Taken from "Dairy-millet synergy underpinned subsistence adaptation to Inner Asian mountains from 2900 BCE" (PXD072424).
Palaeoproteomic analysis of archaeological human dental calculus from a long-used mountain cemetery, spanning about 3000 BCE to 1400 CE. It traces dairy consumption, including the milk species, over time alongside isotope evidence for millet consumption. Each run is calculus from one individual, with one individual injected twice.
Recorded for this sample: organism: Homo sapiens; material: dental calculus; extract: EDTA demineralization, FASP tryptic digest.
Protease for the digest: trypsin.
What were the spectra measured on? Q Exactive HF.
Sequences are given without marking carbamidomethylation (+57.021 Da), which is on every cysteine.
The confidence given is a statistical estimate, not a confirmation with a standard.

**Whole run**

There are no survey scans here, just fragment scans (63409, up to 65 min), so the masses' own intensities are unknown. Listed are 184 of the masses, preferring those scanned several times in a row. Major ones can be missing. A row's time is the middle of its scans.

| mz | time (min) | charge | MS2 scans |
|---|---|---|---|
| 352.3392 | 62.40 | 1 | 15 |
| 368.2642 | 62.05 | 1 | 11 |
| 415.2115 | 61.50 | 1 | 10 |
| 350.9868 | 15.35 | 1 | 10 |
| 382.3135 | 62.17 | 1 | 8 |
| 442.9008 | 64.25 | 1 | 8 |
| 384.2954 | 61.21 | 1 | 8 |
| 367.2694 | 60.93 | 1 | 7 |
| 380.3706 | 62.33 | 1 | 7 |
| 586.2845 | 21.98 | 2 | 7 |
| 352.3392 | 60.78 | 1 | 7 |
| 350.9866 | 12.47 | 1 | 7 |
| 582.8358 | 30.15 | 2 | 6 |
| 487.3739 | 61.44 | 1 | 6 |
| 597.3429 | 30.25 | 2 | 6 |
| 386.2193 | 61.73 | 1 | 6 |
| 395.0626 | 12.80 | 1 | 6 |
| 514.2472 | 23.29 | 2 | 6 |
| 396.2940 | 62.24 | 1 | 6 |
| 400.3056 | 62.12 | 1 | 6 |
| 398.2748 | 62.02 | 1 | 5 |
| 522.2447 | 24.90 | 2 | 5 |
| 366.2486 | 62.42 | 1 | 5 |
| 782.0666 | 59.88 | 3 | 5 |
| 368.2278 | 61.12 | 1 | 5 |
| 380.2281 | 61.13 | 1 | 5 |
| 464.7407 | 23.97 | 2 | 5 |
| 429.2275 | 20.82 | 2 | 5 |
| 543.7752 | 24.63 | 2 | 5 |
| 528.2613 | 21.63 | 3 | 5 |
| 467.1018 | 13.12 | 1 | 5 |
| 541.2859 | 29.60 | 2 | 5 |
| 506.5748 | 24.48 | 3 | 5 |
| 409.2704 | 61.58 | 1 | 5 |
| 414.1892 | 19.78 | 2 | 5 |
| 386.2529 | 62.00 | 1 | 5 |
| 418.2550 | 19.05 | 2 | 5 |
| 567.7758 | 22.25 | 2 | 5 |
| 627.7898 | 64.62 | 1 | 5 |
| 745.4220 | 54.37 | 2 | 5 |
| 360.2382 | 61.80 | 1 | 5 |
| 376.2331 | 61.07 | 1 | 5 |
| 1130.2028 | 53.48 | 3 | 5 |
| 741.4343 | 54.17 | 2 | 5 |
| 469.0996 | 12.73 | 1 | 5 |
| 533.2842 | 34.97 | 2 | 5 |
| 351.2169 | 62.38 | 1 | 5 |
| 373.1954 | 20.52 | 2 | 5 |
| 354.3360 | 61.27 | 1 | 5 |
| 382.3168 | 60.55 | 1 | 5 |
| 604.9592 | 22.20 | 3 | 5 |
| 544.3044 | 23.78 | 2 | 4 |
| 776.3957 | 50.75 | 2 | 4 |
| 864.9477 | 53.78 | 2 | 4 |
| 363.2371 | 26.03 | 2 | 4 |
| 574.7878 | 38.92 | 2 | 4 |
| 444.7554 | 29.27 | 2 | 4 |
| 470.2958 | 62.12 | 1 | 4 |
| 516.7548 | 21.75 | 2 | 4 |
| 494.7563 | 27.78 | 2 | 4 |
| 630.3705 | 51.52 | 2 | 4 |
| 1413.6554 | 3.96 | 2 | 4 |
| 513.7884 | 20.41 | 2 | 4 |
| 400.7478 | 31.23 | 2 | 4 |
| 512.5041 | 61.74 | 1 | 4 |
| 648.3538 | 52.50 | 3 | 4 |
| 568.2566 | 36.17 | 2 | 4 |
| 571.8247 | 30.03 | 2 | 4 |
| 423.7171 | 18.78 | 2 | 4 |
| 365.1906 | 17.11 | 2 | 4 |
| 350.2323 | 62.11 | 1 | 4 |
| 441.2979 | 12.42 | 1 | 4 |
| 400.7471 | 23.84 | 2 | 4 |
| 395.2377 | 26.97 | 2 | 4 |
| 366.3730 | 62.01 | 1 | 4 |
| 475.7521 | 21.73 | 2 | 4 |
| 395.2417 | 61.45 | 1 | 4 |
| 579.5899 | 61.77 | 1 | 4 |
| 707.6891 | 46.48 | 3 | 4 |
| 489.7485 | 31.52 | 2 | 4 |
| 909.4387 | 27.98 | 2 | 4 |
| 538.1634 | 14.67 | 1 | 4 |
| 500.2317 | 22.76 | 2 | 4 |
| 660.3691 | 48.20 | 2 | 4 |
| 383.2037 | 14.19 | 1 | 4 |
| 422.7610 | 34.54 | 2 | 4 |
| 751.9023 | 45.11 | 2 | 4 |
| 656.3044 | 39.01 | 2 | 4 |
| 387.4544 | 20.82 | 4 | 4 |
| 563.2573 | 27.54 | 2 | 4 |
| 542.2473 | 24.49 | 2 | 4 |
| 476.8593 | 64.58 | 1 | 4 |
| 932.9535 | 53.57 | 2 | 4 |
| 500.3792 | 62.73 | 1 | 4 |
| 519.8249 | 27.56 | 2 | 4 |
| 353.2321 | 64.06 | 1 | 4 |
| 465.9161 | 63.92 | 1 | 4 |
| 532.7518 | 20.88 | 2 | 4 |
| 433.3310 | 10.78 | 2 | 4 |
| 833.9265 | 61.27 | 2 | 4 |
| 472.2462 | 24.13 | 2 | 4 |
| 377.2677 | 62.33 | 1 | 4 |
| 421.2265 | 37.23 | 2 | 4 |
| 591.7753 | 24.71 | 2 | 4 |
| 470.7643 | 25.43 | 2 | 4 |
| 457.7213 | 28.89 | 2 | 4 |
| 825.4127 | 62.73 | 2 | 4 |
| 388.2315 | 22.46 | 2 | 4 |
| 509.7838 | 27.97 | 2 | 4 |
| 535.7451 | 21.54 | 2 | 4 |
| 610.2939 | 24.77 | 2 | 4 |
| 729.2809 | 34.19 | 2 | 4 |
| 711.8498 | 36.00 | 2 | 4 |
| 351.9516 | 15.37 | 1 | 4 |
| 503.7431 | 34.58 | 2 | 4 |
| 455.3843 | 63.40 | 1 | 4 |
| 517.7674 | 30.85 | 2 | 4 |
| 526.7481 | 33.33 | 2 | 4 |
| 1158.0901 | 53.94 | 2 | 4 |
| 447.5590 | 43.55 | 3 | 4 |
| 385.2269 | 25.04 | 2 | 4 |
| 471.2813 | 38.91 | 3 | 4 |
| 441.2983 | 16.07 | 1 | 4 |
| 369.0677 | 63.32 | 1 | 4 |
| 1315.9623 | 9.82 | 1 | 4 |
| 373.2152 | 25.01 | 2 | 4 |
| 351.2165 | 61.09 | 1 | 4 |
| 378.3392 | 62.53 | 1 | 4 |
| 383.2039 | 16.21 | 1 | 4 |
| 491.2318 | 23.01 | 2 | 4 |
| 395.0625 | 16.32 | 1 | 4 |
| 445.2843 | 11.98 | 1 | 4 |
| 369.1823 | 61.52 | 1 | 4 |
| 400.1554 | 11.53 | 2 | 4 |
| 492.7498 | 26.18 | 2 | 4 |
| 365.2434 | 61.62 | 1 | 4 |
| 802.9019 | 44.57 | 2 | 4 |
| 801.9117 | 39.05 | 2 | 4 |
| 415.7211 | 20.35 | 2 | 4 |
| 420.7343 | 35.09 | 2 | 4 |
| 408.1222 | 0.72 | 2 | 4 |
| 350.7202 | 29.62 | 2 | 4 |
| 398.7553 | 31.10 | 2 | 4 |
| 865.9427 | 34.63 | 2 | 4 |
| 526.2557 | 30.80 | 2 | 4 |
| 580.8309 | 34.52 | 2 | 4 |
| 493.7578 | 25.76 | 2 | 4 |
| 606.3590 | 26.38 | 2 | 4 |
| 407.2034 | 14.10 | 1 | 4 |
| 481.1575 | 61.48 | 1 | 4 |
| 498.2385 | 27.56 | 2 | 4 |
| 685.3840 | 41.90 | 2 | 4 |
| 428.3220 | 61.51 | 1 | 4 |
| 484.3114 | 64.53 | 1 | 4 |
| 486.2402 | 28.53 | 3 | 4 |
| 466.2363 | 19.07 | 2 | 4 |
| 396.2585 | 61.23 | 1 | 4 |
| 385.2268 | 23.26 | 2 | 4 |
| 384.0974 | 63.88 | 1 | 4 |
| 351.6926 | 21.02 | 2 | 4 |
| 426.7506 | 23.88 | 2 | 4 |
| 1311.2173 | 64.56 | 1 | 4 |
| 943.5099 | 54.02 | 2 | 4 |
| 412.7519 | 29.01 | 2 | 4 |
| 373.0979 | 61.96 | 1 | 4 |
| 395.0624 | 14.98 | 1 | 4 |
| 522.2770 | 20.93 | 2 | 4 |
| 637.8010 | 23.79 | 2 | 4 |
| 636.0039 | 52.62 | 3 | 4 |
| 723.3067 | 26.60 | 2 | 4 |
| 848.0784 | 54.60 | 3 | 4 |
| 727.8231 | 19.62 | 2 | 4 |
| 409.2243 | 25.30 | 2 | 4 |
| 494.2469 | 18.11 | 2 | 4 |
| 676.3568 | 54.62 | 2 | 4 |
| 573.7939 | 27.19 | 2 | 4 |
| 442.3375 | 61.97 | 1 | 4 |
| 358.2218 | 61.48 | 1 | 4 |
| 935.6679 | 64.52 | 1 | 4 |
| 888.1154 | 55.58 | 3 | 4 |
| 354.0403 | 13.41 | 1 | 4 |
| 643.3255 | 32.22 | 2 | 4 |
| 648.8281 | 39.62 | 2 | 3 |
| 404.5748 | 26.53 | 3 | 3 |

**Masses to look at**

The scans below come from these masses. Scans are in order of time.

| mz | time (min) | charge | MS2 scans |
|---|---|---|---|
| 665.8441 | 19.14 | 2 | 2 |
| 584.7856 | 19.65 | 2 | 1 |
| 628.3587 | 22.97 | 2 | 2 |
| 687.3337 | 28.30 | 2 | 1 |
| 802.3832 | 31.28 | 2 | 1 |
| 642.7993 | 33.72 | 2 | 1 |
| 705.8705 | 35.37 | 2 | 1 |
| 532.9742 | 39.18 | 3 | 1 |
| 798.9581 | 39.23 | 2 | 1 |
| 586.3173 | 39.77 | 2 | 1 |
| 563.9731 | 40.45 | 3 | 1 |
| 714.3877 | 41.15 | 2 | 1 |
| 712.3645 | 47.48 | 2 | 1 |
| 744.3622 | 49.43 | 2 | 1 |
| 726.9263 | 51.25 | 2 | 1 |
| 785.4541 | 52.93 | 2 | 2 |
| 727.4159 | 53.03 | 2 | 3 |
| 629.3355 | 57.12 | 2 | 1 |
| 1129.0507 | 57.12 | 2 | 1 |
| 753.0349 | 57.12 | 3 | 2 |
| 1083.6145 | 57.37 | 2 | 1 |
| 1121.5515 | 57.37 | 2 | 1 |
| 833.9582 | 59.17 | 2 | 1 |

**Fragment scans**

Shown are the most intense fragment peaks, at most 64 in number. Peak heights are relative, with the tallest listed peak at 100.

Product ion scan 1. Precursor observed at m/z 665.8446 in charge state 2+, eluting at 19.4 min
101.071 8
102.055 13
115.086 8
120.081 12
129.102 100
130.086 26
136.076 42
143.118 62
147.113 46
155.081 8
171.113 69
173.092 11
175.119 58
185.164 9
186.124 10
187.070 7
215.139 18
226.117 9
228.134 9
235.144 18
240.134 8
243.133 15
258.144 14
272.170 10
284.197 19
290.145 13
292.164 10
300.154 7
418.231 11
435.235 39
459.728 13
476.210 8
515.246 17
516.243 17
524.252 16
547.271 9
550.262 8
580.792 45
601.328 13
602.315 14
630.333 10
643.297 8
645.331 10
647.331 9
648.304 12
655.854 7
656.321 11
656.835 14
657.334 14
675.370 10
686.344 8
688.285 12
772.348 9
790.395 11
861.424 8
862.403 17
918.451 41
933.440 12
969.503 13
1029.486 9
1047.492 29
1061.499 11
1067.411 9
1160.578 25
Possible sequences:
  AVLEGAN[Deamidated]KEAAEK: 99%
Fragment assignments:
102.055  Imm-E
129.102  y1-H2O
130.086  y1-NH3
143.118  a2
147.113  y1
171.113  b2
187.070  int(EG)
215.139  int(LE-CO)
243.133  int(LE)
258.144  y2-H2O
284.197  b3
300.154  int(LEG)
418.231  y4
459.728  y9++
515.246  y10-H2O++
524.252  y10++
547.271  y5
580.792  y11++
630.333  y12++
656.321  b7
656.835  prec-H2O++
657.334  prec-NH3++
675.370  y6
790.395  y7
861.424  y8
918.451  y9
1029.486  y10-H2O
1047.492  y10
1160.578  y11

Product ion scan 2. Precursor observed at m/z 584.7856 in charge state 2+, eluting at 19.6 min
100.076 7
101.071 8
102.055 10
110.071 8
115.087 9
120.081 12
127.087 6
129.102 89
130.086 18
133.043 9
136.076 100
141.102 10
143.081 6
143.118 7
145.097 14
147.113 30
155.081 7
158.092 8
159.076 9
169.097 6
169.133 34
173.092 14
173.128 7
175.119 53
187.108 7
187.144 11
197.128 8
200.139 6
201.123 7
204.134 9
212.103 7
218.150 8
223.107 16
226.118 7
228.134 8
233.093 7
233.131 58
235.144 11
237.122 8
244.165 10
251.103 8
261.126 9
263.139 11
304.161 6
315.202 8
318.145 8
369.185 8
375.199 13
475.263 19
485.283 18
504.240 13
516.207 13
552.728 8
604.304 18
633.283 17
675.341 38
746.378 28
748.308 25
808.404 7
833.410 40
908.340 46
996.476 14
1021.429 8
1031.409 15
Possible sequences:
  ATYSAAEAQTR: 99%
Fragment assignments:
101.071  Imm-Q
102.055  Imm-E
136.076  Imm-Y
145.097  a2
155.081  b2-H2O
158.092  y1-NH3
173.092  b2
175.119  y1
318.145  b3-H2O
475.263  y4
604.304  y5
675.341  y6
746.378  y7
833.410  y8
996.476  y9

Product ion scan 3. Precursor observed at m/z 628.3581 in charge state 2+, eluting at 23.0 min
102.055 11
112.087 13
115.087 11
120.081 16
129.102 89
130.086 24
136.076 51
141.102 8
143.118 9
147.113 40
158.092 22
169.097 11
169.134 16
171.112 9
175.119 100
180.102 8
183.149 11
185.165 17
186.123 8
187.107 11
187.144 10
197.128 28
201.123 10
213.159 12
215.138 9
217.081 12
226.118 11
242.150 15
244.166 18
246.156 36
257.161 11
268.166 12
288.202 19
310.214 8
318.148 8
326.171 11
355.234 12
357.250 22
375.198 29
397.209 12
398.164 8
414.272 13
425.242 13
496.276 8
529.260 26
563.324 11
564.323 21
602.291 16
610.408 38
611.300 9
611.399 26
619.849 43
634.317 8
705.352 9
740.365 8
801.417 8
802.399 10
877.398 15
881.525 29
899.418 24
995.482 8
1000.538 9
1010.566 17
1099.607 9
Possible sequences:
  RVVVLAQDEAR: 99%
Fragment assignments:
102.055  Imm-E
112.087  Imm-R-NH3
158.092  y1-NH3
175.119  y1
246.156  y2
375.198  y3
619.849  prec-NH3++
802.399  y7
881.525  b8
1000.538  y9
1010.566  b9
1099.607  y10

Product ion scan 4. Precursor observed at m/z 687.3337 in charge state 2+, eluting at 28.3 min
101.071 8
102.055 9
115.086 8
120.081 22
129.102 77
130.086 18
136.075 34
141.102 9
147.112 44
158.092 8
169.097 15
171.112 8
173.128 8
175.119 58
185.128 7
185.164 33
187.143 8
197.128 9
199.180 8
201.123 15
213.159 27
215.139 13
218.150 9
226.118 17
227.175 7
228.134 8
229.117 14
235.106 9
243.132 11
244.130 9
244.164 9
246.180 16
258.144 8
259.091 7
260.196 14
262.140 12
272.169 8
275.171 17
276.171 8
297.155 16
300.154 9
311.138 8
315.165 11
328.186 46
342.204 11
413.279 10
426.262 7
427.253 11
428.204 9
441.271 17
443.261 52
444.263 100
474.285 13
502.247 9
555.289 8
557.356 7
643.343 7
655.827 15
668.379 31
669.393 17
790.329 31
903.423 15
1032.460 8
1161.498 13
Possible sequences:
  IVEELGGEQ[Deamidated]GADR: 65%
Fragment assignments:
102.055  Imm-E
158.092  y1-NH3
175.119  y1
185.164  a2
213.159  b2
342.204  b3
790.329  y8
903.423  y9
1032.460  y10
1161.498  y11

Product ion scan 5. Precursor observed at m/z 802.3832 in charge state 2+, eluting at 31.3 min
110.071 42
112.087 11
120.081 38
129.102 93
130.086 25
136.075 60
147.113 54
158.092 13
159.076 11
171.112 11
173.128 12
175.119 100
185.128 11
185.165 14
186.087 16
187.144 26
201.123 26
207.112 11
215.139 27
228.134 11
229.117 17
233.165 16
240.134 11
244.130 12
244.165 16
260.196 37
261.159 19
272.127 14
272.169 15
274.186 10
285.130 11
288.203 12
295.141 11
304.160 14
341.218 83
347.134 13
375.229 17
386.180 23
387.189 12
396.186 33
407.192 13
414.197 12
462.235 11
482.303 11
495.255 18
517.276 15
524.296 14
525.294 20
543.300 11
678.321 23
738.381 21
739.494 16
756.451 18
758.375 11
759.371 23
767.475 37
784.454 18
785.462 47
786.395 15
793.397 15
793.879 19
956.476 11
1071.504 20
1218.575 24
Possible sequences:
  TFHFN[Deamidated]TVEEVHSR: 50%
Fragment assignments:
110.071  Imm-H
112.087  Imm-R-NH3
120.081  Imm-F
158.092  y1-NH3
175.119  y1
386.180  b3
678.321  y11++
956.476  y8
1071.504  y9
1218.575  y10

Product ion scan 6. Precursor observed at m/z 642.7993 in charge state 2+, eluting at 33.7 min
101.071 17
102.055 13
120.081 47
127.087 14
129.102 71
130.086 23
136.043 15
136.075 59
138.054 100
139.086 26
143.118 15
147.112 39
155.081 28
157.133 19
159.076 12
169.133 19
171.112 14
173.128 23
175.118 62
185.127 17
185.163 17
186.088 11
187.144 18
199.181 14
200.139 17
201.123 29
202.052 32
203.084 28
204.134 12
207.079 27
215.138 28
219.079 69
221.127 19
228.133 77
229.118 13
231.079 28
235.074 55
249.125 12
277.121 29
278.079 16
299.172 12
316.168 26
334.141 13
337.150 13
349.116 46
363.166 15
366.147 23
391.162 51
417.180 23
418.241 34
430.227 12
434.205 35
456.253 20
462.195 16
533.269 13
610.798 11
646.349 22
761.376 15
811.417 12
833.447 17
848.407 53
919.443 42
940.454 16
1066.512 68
Possible sequences:
  AM[Oxidation]FASDLDAATR: 99%
Fragment assignments:
120.081  Imm-F
155.081  b2-CH4SO
175.118  y1
219.079  b2
366.147  b3
418.241  y4
533.269  y5
610.798  prec-CH4SO++
646.349  y6
761.376  y7
848.407  y8
919.443  y9
1066.512  y10

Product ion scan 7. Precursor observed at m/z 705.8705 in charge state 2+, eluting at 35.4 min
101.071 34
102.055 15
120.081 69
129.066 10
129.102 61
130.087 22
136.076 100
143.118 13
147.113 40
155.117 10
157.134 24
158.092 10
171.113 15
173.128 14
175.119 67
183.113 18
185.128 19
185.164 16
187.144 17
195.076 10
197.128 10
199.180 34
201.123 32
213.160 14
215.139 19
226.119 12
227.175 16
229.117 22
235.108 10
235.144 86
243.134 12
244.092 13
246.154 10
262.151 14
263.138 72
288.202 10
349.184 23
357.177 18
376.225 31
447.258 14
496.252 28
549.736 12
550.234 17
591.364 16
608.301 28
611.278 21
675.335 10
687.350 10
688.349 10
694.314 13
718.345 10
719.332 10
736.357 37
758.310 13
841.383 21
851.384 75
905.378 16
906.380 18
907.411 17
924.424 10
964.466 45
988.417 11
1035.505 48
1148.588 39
Possible sequences:
  YVLAIDQGTTSSR: 90%
Fragment assignments:
101.071  Imm-Q
136.076  Imm-Y
157.134  int(LA-CO)
158.092  y1-NH3
175.119  y1
185.128  int(LA)
185.164  int(VL-CO)
201.123  int(ID-CO)
213.160  int(VL)
229.117  int(ID)
235.144  a2
244.092  int(DQ)
262.151  y2
263.138  b2
349.184  y3
357.177  int(IDQ)
376.225  b3
447.258  b4
608.301  y6
718.345  y7-H2O
719.332  y7-NH3
736.357  y7
851.384  y8
964.466  y9
1035.505  y10
1148.588  y11

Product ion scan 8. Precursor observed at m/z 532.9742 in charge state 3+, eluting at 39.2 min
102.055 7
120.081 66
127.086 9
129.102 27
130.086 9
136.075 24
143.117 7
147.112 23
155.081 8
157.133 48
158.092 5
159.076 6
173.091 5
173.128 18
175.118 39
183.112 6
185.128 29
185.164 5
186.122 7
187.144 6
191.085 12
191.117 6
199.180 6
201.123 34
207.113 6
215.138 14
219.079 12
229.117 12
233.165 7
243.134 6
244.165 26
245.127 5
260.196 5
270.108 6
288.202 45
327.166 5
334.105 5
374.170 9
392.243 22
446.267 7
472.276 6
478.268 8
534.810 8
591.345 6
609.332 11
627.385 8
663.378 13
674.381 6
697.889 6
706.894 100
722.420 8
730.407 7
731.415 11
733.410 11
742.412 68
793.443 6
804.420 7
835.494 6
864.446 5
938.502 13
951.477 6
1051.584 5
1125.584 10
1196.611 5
Possible sequences:
  IASGSLLGDRPIELR: 99%
Fragment assignments:
102.055  Imm-E
157.133  a2
158.092  y1-NH3
159.076  int(AS)
173.128  int(SL-CO)
175.118  y1
183.112  int(SL-H2O)
185.128  b2
201.123  int(SL)
215.138  int(IE-CO)
243.134  int(IE)
244.165  a3
288.202  y2
392.243  y6++
478.268  y8++
534.810  y9++
627.385  y5
663.378  y12++
697.889  y13-H2O++
706.894  y13++
733.410  y14-H2O++
742.412  y14++
938.502  y8-NH3
1051.584  y9-NH3

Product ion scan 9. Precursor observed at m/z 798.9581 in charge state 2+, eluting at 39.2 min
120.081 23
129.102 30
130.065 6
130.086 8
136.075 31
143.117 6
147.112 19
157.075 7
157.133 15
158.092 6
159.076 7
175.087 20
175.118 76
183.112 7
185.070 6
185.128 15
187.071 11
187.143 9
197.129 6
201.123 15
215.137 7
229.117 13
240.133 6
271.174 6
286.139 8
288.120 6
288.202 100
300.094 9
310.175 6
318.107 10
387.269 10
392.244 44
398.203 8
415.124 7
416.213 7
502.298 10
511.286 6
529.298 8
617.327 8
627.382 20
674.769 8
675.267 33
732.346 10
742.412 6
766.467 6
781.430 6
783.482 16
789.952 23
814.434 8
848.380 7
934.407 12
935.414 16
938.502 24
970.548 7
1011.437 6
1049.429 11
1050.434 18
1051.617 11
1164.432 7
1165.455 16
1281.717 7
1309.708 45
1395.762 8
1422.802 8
Same neutral mass as scan 8, in a different charge state and at about the same time. Recurring here: scan 8's b2, y1, y2, y5 and y14++.
Possible sequences:
  IASGSLLGDRPIELR: 99%
Fragment assignments:
157.133  a2
158.092  y1-NH3
159.076  int(AS)
175.118  y1
183.112  int(SL-H2O)
185.128  b2
201.123  int(SL)
271.174  y2-NH3
286.139  int(LGD)
288.202  y2
398.203  b5-H2O
416.213  b5
511.286  b6-H2O
529.298  b6
627.382  y5
742.412  y14++
766.467  y6-NH3
783.482  y6
789.952  prec-H2O++
814.434  b9
938.502  y8-NH3
1281.717  a13
1309.708  b13
1395.762  y13-NH3
1422.802  b14

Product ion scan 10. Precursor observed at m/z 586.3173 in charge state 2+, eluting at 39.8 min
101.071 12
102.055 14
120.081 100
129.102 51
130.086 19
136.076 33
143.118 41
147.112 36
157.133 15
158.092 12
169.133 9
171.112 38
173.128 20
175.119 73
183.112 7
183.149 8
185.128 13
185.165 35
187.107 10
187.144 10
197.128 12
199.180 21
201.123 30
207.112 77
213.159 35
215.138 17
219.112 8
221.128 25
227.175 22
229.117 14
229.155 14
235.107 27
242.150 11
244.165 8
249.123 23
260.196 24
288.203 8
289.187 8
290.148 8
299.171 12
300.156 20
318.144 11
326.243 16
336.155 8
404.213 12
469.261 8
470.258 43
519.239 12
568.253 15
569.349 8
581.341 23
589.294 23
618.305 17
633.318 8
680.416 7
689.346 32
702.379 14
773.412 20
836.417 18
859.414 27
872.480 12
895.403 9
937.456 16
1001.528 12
Possible sequences:
  AVEVALGELDR: 99%
Fragment assignments:
102.055  Imm-E
143.118  a2
158.092  y1-NH3
171.112  b2
175.119  y1
242.150  int(ALG)
290.148  y2
300.156  b3
470.258  b5
589.294  y5
702.379  y6
773.412  y7
872.480  y8
1001.528  y9

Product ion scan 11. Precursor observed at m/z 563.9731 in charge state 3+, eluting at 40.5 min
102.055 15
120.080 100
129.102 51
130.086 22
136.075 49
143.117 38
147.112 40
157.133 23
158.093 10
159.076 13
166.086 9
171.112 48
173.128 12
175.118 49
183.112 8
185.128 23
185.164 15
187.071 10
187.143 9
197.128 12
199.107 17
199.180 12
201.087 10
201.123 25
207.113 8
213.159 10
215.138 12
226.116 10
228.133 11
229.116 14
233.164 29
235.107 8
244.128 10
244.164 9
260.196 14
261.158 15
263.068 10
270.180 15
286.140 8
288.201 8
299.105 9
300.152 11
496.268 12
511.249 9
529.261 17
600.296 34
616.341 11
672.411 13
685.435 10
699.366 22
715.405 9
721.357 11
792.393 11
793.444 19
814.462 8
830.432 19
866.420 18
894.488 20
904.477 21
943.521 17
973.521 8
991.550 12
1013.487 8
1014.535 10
Possible sequences:
  AVDKN[Deamidated]AVPTGTDLFLK: 98%
Fragment assignments:
120.080  Imm-F
129.102  y1-H2O
130.086  y1-NH3
143.117  a2
147.112  y1
171.112  b2
199.107  b4-NH3++
260.196  y2
286.140  b3
511.249  b5-H2O
529.261  b5
600.296  b6
699.366  b7
793.444  y7
894.488  y8
973.521  y9-H2O
991.550  y9

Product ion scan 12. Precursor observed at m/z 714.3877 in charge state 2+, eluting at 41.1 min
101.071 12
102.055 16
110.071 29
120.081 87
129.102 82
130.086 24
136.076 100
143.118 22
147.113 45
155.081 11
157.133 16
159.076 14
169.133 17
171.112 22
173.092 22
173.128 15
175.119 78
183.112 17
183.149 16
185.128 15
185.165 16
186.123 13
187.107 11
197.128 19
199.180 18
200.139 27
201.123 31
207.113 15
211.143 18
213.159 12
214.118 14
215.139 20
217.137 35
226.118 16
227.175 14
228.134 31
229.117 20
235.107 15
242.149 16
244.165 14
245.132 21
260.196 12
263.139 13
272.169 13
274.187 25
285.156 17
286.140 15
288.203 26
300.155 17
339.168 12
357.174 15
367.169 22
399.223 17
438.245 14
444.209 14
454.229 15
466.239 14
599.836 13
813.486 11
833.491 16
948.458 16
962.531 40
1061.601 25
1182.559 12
Possible sequences:
  AGTHVEFVLGQ[Deamidated]IR: 95%
Fragment assignments:
101.071  a2
102.055  Imm-E
110.071  Imm-H
120.081  Imm-F
175.119  y1
288.203  y2
300.155  int(LGQ[Deamidated])
367.169  b4
399.223  int(VLGQ[Deamidated])
438.245  a5
466.239  b5
599.836  y10++
833.491  y7
962.531  y8
1061.601  y9

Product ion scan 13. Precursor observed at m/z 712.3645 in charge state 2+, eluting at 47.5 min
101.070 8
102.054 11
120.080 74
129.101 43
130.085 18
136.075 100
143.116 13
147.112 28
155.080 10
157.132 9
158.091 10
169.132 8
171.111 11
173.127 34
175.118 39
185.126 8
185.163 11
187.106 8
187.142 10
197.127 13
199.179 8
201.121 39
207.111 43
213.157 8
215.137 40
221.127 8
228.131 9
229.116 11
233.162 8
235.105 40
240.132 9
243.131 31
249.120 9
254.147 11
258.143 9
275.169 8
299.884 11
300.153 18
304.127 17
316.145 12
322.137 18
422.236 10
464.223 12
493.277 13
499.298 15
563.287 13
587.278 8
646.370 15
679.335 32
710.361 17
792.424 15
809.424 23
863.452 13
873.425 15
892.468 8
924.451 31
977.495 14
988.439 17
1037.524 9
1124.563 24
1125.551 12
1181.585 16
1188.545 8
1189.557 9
Possible sequences:
  IEGFNAIGEAFQK: 99%
Fragment assignments:
101.070  Imm-Q
102.054  Imm-E
120.080  Imm-F
129.101  y1-H2O
130.085  y1-NH3
147.112  y1
215.137  a2
243.131  b2
258.143  y2-NH3
275.169  y2
300.153  b3
422.236  y3
493.277  y4
679.335  y6
792.424  y7
863.452  y8
977.495  y9
1124.563  y10
1181.585  y11

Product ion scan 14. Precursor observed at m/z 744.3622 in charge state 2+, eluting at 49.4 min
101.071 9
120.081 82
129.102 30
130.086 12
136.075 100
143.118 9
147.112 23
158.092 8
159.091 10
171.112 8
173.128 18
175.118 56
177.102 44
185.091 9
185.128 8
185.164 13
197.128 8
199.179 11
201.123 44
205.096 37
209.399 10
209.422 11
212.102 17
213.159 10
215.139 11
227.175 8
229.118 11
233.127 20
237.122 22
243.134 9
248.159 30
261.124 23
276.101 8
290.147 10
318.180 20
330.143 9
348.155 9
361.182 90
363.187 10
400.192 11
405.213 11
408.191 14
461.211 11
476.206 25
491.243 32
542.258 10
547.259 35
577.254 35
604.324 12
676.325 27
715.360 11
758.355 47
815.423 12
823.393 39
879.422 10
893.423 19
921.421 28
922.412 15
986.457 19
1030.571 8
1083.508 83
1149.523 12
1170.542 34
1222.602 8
Possible sequences:
  GFISPYFVTDADR: 99%
Fragment assignments:
120.081  Imm-F
136.075  Imm-Y
158.092  y1-NH3
173.128  int(IS-CO)
175.118  y1
177.102  a2
185.091  int(SP)
201.123  int(IS)
205.096  b2
233.127  int(PY-CO)
261.124  int(PY)
290.147  y2
318.180  b3
330.143  int(SPY-H2O)
348.155  int(SPY)
361.182  y3
405.213  b4
408.191  int(PYF)
476.206  y4
542.258  y9++
577.254  y5
676.325  y6
823.393  y7
986.457  y8
1083.508  y9
1170.542  y10

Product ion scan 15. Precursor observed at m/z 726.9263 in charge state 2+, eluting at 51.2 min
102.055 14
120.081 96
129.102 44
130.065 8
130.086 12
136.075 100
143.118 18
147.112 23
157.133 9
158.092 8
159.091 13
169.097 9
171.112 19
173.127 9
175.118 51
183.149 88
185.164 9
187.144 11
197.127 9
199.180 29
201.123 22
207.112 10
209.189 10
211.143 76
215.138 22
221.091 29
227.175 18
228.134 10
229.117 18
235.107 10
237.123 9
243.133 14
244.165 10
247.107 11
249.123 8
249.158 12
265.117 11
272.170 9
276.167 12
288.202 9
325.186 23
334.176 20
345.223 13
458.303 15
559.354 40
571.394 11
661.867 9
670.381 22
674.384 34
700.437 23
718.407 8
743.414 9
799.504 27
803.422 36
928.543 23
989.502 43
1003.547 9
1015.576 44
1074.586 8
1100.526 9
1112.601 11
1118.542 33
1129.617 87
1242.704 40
Possible sequences:
  LPLNSEVEILGIR: 99%
Fragment assignments:
102.055  Imm-E
158.092  y1-NH3
175.118  y1
183.149  a2
211.143  b2
288.202  y2
325.186  int(PLN)
345.223  y3
458.303  y4
571.394  y5
661.867  y12-NH3++
670.381  y12++
700.437  y6
718.407  prec-NH3++
799.504  y7
928.543  y8
1015.576  y9
1112.601  y10-NH3
1129.617  y10
1242.704  y11

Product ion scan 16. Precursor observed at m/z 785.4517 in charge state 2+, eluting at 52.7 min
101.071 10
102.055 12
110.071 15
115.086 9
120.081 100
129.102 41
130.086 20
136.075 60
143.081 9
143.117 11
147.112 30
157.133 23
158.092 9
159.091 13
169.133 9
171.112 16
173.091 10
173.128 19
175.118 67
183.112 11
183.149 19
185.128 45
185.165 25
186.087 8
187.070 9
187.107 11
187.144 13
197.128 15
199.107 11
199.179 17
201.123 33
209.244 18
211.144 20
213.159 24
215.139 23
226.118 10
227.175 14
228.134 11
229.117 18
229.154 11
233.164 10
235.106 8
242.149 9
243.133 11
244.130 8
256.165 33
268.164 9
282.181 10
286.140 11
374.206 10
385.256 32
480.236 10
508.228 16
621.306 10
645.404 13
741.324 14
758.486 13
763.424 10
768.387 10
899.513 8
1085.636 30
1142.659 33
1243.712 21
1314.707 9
Possible sequences:
  LAAATGPTELFIPLR: 99%
Fragment assignments:
102.055  Imm-E
120.081  Imm-F
157.133  a2
158.092  y1-NH3
175.118  y1
185.128  b2
226.118  int(AAT-H2O)
244.130  int(AAT)
256.165  b3
385.256  y3
645.404  y5
758.486  y6
1085.636  y9
1142.659  y10
1243.712  y11

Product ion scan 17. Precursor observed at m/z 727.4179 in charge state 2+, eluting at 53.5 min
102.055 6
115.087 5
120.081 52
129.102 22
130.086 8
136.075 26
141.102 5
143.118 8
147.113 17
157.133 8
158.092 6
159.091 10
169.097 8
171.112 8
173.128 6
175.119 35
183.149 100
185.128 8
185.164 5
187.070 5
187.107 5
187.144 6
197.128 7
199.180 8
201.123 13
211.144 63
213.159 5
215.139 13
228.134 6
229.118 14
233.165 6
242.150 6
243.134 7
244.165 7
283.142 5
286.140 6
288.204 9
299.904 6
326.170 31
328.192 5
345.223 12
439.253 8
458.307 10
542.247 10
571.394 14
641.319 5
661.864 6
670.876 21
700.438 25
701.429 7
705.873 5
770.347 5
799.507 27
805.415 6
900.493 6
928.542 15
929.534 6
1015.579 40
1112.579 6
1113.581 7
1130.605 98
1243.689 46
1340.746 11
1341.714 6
Compared with scan 15, this peptide measures about 0.98 Da heavier. The peaks in common include that scan's y2, y3, y4, y5, y6, y7, y8 and y9. Shifted by that mass, divided by the ion's charge: that scan's y10 to 1130.605, y11 to 1243.689, y12++ to 670.876.
Possible sequences:
  LPLN[Deamidated]SEVEILGIR: 99%
Fragment assignments:
102.055  Imm-E
143.118  int(LG-CO)
158.092  y1-NH3
171.112  int(LG)
175.119  y1
183.149  a2
201.123  int(LN[Deamidated]-CO)
211.144  b2
215.139  int(EI-CO)
229.118  int(LN[Deamidated])
243.134  int(EI)
288.204  y2
326.170  int(PLN[Deamidated])
328.192  y3-NH3
345.223  y3
439.253  b4
458.307  y4
542.247  int(PLN[Deamidated]SE)
571.394  y5
641.319  int(PLN[Deamidated]SEV)
661.864  y12-H2O++
670.876  y12++
700.438  y6
799.507  y7
928.542  y8
1015.579  y9
1112.579  y10-H2O
1113.581  y10-NH3
1130.605  y10
1243.689  y11
1340.746  y12

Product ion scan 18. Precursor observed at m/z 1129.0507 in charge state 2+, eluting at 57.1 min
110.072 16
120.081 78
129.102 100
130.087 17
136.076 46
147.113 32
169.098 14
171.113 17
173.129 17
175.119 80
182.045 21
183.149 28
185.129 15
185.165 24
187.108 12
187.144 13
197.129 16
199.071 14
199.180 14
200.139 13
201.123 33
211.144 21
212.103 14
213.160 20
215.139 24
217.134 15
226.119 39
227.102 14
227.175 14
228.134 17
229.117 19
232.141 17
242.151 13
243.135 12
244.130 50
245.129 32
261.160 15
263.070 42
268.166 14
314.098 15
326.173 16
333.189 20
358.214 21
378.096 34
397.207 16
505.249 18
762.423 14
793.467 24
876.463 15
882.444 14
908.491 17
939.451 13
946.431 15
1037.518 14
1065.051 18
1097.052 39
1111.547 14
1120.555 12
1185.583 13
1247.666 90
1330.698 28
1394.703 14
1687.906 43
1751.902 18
Possible sequences:
  DM[Oxidation]DKPFLM[Oxidation]PIEDVFTITGR: 99%
Fragment assignments:
120.081  Imm-F
175.119  y1
199.071  b2-CH4SO
232.141  y2
263.070  b2
314.098  b3-CH4SO
333.189  y3
358.214  int(PFL)
378.096  b3
505.249  int(PFLM[Oxidation])
793.467  y7
876.463  y15++
908.491  y8
946.431  b8-CH4SO
1037.518  y9
1097.052  prec-CH4SO++
1247.666  y11
1330.698  y12-CH4SO
1394.703  y12
1687.906  y15-CH4SO
1751.902  y15

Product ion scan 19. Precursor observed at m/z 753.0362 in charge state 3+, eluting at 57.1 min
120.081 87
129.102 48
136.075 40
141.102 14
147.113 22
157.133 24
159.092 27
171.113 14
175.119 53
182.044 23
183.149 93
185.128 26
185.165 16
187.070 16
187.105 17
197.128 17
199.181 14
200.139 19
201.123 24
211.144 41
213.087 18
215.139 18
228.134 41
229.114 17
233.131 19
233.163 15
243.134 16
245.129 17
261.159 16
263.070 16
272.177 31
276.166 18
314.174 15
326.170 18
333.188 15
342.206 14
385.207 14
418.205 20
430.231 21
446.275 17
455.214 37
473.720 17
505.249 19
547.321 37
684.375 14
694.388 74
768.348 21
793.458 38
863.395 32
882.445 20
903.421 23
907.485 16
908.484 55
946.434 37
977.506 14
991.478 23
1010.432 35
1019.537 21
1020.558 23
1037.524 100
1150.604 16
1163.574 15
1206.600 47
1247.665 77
The same neutral mass as scan 18, at another charge and at about the same time. Recurring here: scan 18's b2, y1, y3, y7, y8, y9 and y11.
Possible sequences:
  DM[Oxidation]DKPFLM[Oxidation]PIEDVFTITGR: 99%
Fragment assignments:
120.081  Imm-F
175.119  y1
263.070  b2
333.188  y3
446.275  y4
455.214  int(PIED)
505.249  int(PFLM[Oxidation])
547.321  y5
694.388  y6
793.458  y7
863.395  b7
908.484  y8
946.434  b8-CH4SO
1010.432  b8
1037.524  y9
1150.604  y10
1247.665  y11

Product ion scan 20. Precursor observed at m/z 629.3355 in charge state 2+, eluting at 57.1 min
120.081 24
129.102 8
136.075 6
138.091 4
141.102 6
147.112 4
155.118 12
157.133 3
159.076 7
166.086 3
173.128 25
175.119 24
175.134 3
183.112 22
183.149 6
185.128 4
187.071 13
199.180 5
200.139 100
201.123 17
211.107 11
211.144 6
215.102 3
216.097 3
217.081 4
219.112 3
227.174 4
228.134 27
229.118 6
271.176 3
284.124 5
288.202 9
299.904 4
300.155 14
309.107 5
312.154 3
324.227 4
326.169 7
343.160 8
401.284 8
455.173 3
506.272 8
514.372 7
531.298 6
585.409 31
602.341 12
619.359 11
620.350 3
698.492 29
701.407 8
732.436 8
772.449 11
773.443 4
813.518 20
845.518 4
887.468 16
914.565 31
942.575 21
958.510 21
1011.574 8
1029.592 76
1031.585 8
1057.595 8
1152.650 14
Possible sequences:
  DALADAVAWVAR: 98%
Fragment assignments:
159.076  a2
175.119  y1
187.071  b2
300.155  b3
531.298  y4
602.341  y5
701.407  y6
772.449  y7
887.468  y8
958.510  y9

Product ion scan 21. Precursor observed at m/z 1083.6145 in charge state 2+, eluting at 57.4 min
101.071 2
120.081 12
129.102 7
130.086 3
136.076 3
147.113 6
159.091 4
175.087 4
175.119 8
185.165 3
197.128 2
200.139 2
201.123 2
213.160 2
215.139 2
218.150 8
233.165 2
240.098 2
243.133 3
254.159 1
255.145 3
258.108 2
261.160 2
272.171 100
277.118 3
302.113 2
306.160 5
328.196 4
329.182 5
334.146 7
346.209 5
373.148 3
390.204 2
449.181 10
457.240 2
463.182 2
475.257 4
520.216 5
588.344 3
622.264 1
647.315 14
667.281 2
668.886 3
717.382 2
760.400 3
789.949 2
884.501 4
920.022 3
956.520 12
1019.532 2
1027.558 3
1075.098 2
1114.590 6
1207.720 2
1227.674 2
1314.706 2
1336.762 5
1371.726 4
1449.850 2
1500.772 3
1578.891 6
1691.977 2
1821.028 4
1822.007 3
Possible sequences:
  LVDVWLRPLLEIEIEQAK isolated at M+2: 90%
Fragment assignments:
101.071  Imm-Q
129.102  y1-H2O
130.086  y1-NH3
147.113  y1
159.091  Imm-W
185.165  a2
200.139  y2-H2O
201.123  y2-NH3
213.160  b2
218.150  y2
328.196  y3-H2O
329.182  y3-NH3
346.209  y3
457.240  y4-H2O
717.382  y6

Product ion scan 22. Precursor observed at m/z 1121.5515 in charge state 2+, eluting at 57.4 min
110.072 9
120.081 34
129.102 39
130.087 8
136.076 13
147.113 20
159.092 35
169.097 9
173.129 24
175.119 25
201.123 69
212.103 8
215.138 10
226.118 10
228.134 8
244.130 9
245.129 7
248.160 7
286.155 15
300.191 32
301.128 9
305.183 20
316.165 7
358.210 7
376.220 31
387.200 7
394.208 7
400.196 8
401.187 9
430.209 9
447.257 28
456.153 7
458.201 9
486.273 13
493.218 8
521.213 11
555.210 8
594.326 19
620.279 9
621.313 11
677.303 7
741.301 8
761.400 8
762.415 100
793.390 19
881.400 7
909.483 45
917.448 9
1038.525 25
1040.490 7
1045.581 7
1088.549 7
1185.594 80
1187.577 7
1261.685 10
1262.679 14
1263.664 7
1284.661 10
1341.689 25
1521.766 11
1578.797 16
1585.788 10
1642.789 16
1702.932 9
Possible sequences:
  TVVWNGPM[Oxidation]GVFEFPAFAAGTK: 99%
Fragment assignments:
120.081  Imm-F
129.102  y1-H2O
130.087  y1-NH3
147.113  y1
159.092  Imm-W
169.097  int(PA)
173.129  a2
201.123  b2
245.129  int(FP)
248.160  y2
286.155  int(VW)
300.191  b3
301.128  int(WN)
305.183  y3
316.165  int(FPA)
358.210  y4-H2O
376.220  y4
387.200  int(PAFA)
400.196  int(VWN)
401.187  int(PM[Oxidation]GV)
447.257  y5
486.273  b4
594.326  y6
762.415  y8
793.390  y15++
909.483  y9
1038.525  y10
1040.490  b10-NH3
1185.594  y11
1284.661  y12
1341.689  y13
1521.766  y15-CH4SO
1578.797  y16-CH4SO
1642.789  y16

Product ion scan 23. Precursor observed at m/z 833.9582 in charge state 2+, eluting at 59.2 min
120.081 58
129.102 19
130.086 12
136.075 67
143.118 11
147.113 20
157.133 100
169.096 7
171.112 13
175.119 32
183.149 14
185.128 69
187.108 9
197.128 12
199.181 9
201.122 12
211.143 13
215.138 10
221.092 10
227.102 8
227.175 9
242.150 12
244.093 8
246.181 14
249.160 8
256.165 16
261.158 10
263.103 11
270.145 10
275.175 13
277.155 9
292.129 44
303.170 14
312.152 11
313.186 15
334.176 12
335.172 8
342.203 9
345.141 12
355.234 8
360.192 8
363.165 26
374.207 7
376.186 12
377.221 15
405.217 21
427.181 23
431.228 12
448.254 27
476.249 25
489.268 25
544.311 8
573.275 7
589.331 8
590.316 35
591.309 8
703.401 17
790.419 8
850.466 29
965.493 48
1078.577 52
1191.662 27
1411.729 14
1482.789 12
Possible sequences:
  AIAGYLLDFLTNEVK: 99%
Fragment assignments:
120.081  Imm-F
129.102  y1-H2O
130.086  y1-NH3
136.075  Imm-Y
147.113  y1
157.133  a2
185.128  b2
197.128  int(LT-H2O)
199.181  int(LL-CO)
215.138  int(LT)
221.092  int(GY)
227.175  int(LL)
242.150  int(IAG)
244.093  int(NE)
246.181  y2
249.160  int(YL-CO)
256.165  b3
261.158  int(FL)
263.103  int(DF)
277.155  int(YL)
292.129  int(AGY)
313.186  b4
334.176  int(GYL)
342.203  int(LLD)
345.141  int(TNE)
376.186  int(LDF)
448.254  a5
476.249  b5
489.268  y4
589.331  b6
590.316  y5
703.401  y6
850.466  y7
965.493  y8
1078.577  y9
1191.662  y10
1482.789  y13

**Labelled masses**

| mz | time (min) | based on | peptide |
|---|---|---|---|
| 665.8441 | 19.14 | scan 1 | AVLEGAN[Deamidated]KEAAEK |
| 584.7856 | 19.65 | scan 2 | ATYSAAEAQTR |
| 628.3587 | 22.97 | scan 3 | RVVVLAQDEAR |
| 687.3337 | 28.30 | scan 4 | IVEELGGEQ[Deamidated]GADR (uncertain) |
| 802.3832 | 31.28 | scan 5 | TFHFN[Deamidated]TVEEVHSR (uncertain) |
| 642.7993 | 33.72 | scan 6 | AM[Oxidation]FASDLDAATR |
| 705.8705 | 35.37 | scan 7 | YVLAIDQGTTSSR |
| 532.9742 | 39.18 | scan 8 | IASGSLLGDRPIELR |
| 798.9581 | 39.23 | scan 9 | IASGSLLGDRPIELR |
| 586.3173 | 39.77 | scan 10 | AVEVALGELDR |
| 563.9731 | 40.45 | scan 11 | AVDKN[Deamidated]AVPTGTDLFLK |
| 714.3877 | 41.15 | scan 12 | AGTHVEFVLGQ[Deamidated]IR |
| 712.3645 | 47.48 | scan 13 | IEGFNAIGEAFQK |
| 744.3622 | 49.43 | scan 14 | GFISPYFVTDADR |
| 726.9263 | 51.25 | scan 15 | LPLNSEVEILGIR |
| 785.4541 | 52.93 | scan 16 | LAAATGPTELFIPLR |
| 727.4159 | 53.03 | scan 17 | LPLN[Deamidated]SEVEILGIR |
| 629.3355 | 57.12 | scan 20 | DALADAVAWVAR |
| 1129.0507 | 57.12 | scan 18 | DM[Oxidation]DKPFLM[Oxidation]PIEDVFTITGR |
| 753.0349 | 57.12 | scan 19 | DM[Oxidation]DKPFLM[Oxidation]PIEDVFTITGR |
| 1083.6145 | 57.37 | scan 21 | LVDVWLRPLLEIEIEQAK isolated at M+2 |
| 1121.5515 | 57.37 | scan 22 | TVVWNGPM[Oxidation]GVFEFPAFAAGTK |
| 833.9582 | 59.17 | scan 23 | AIAGYLLDFLTNEVK |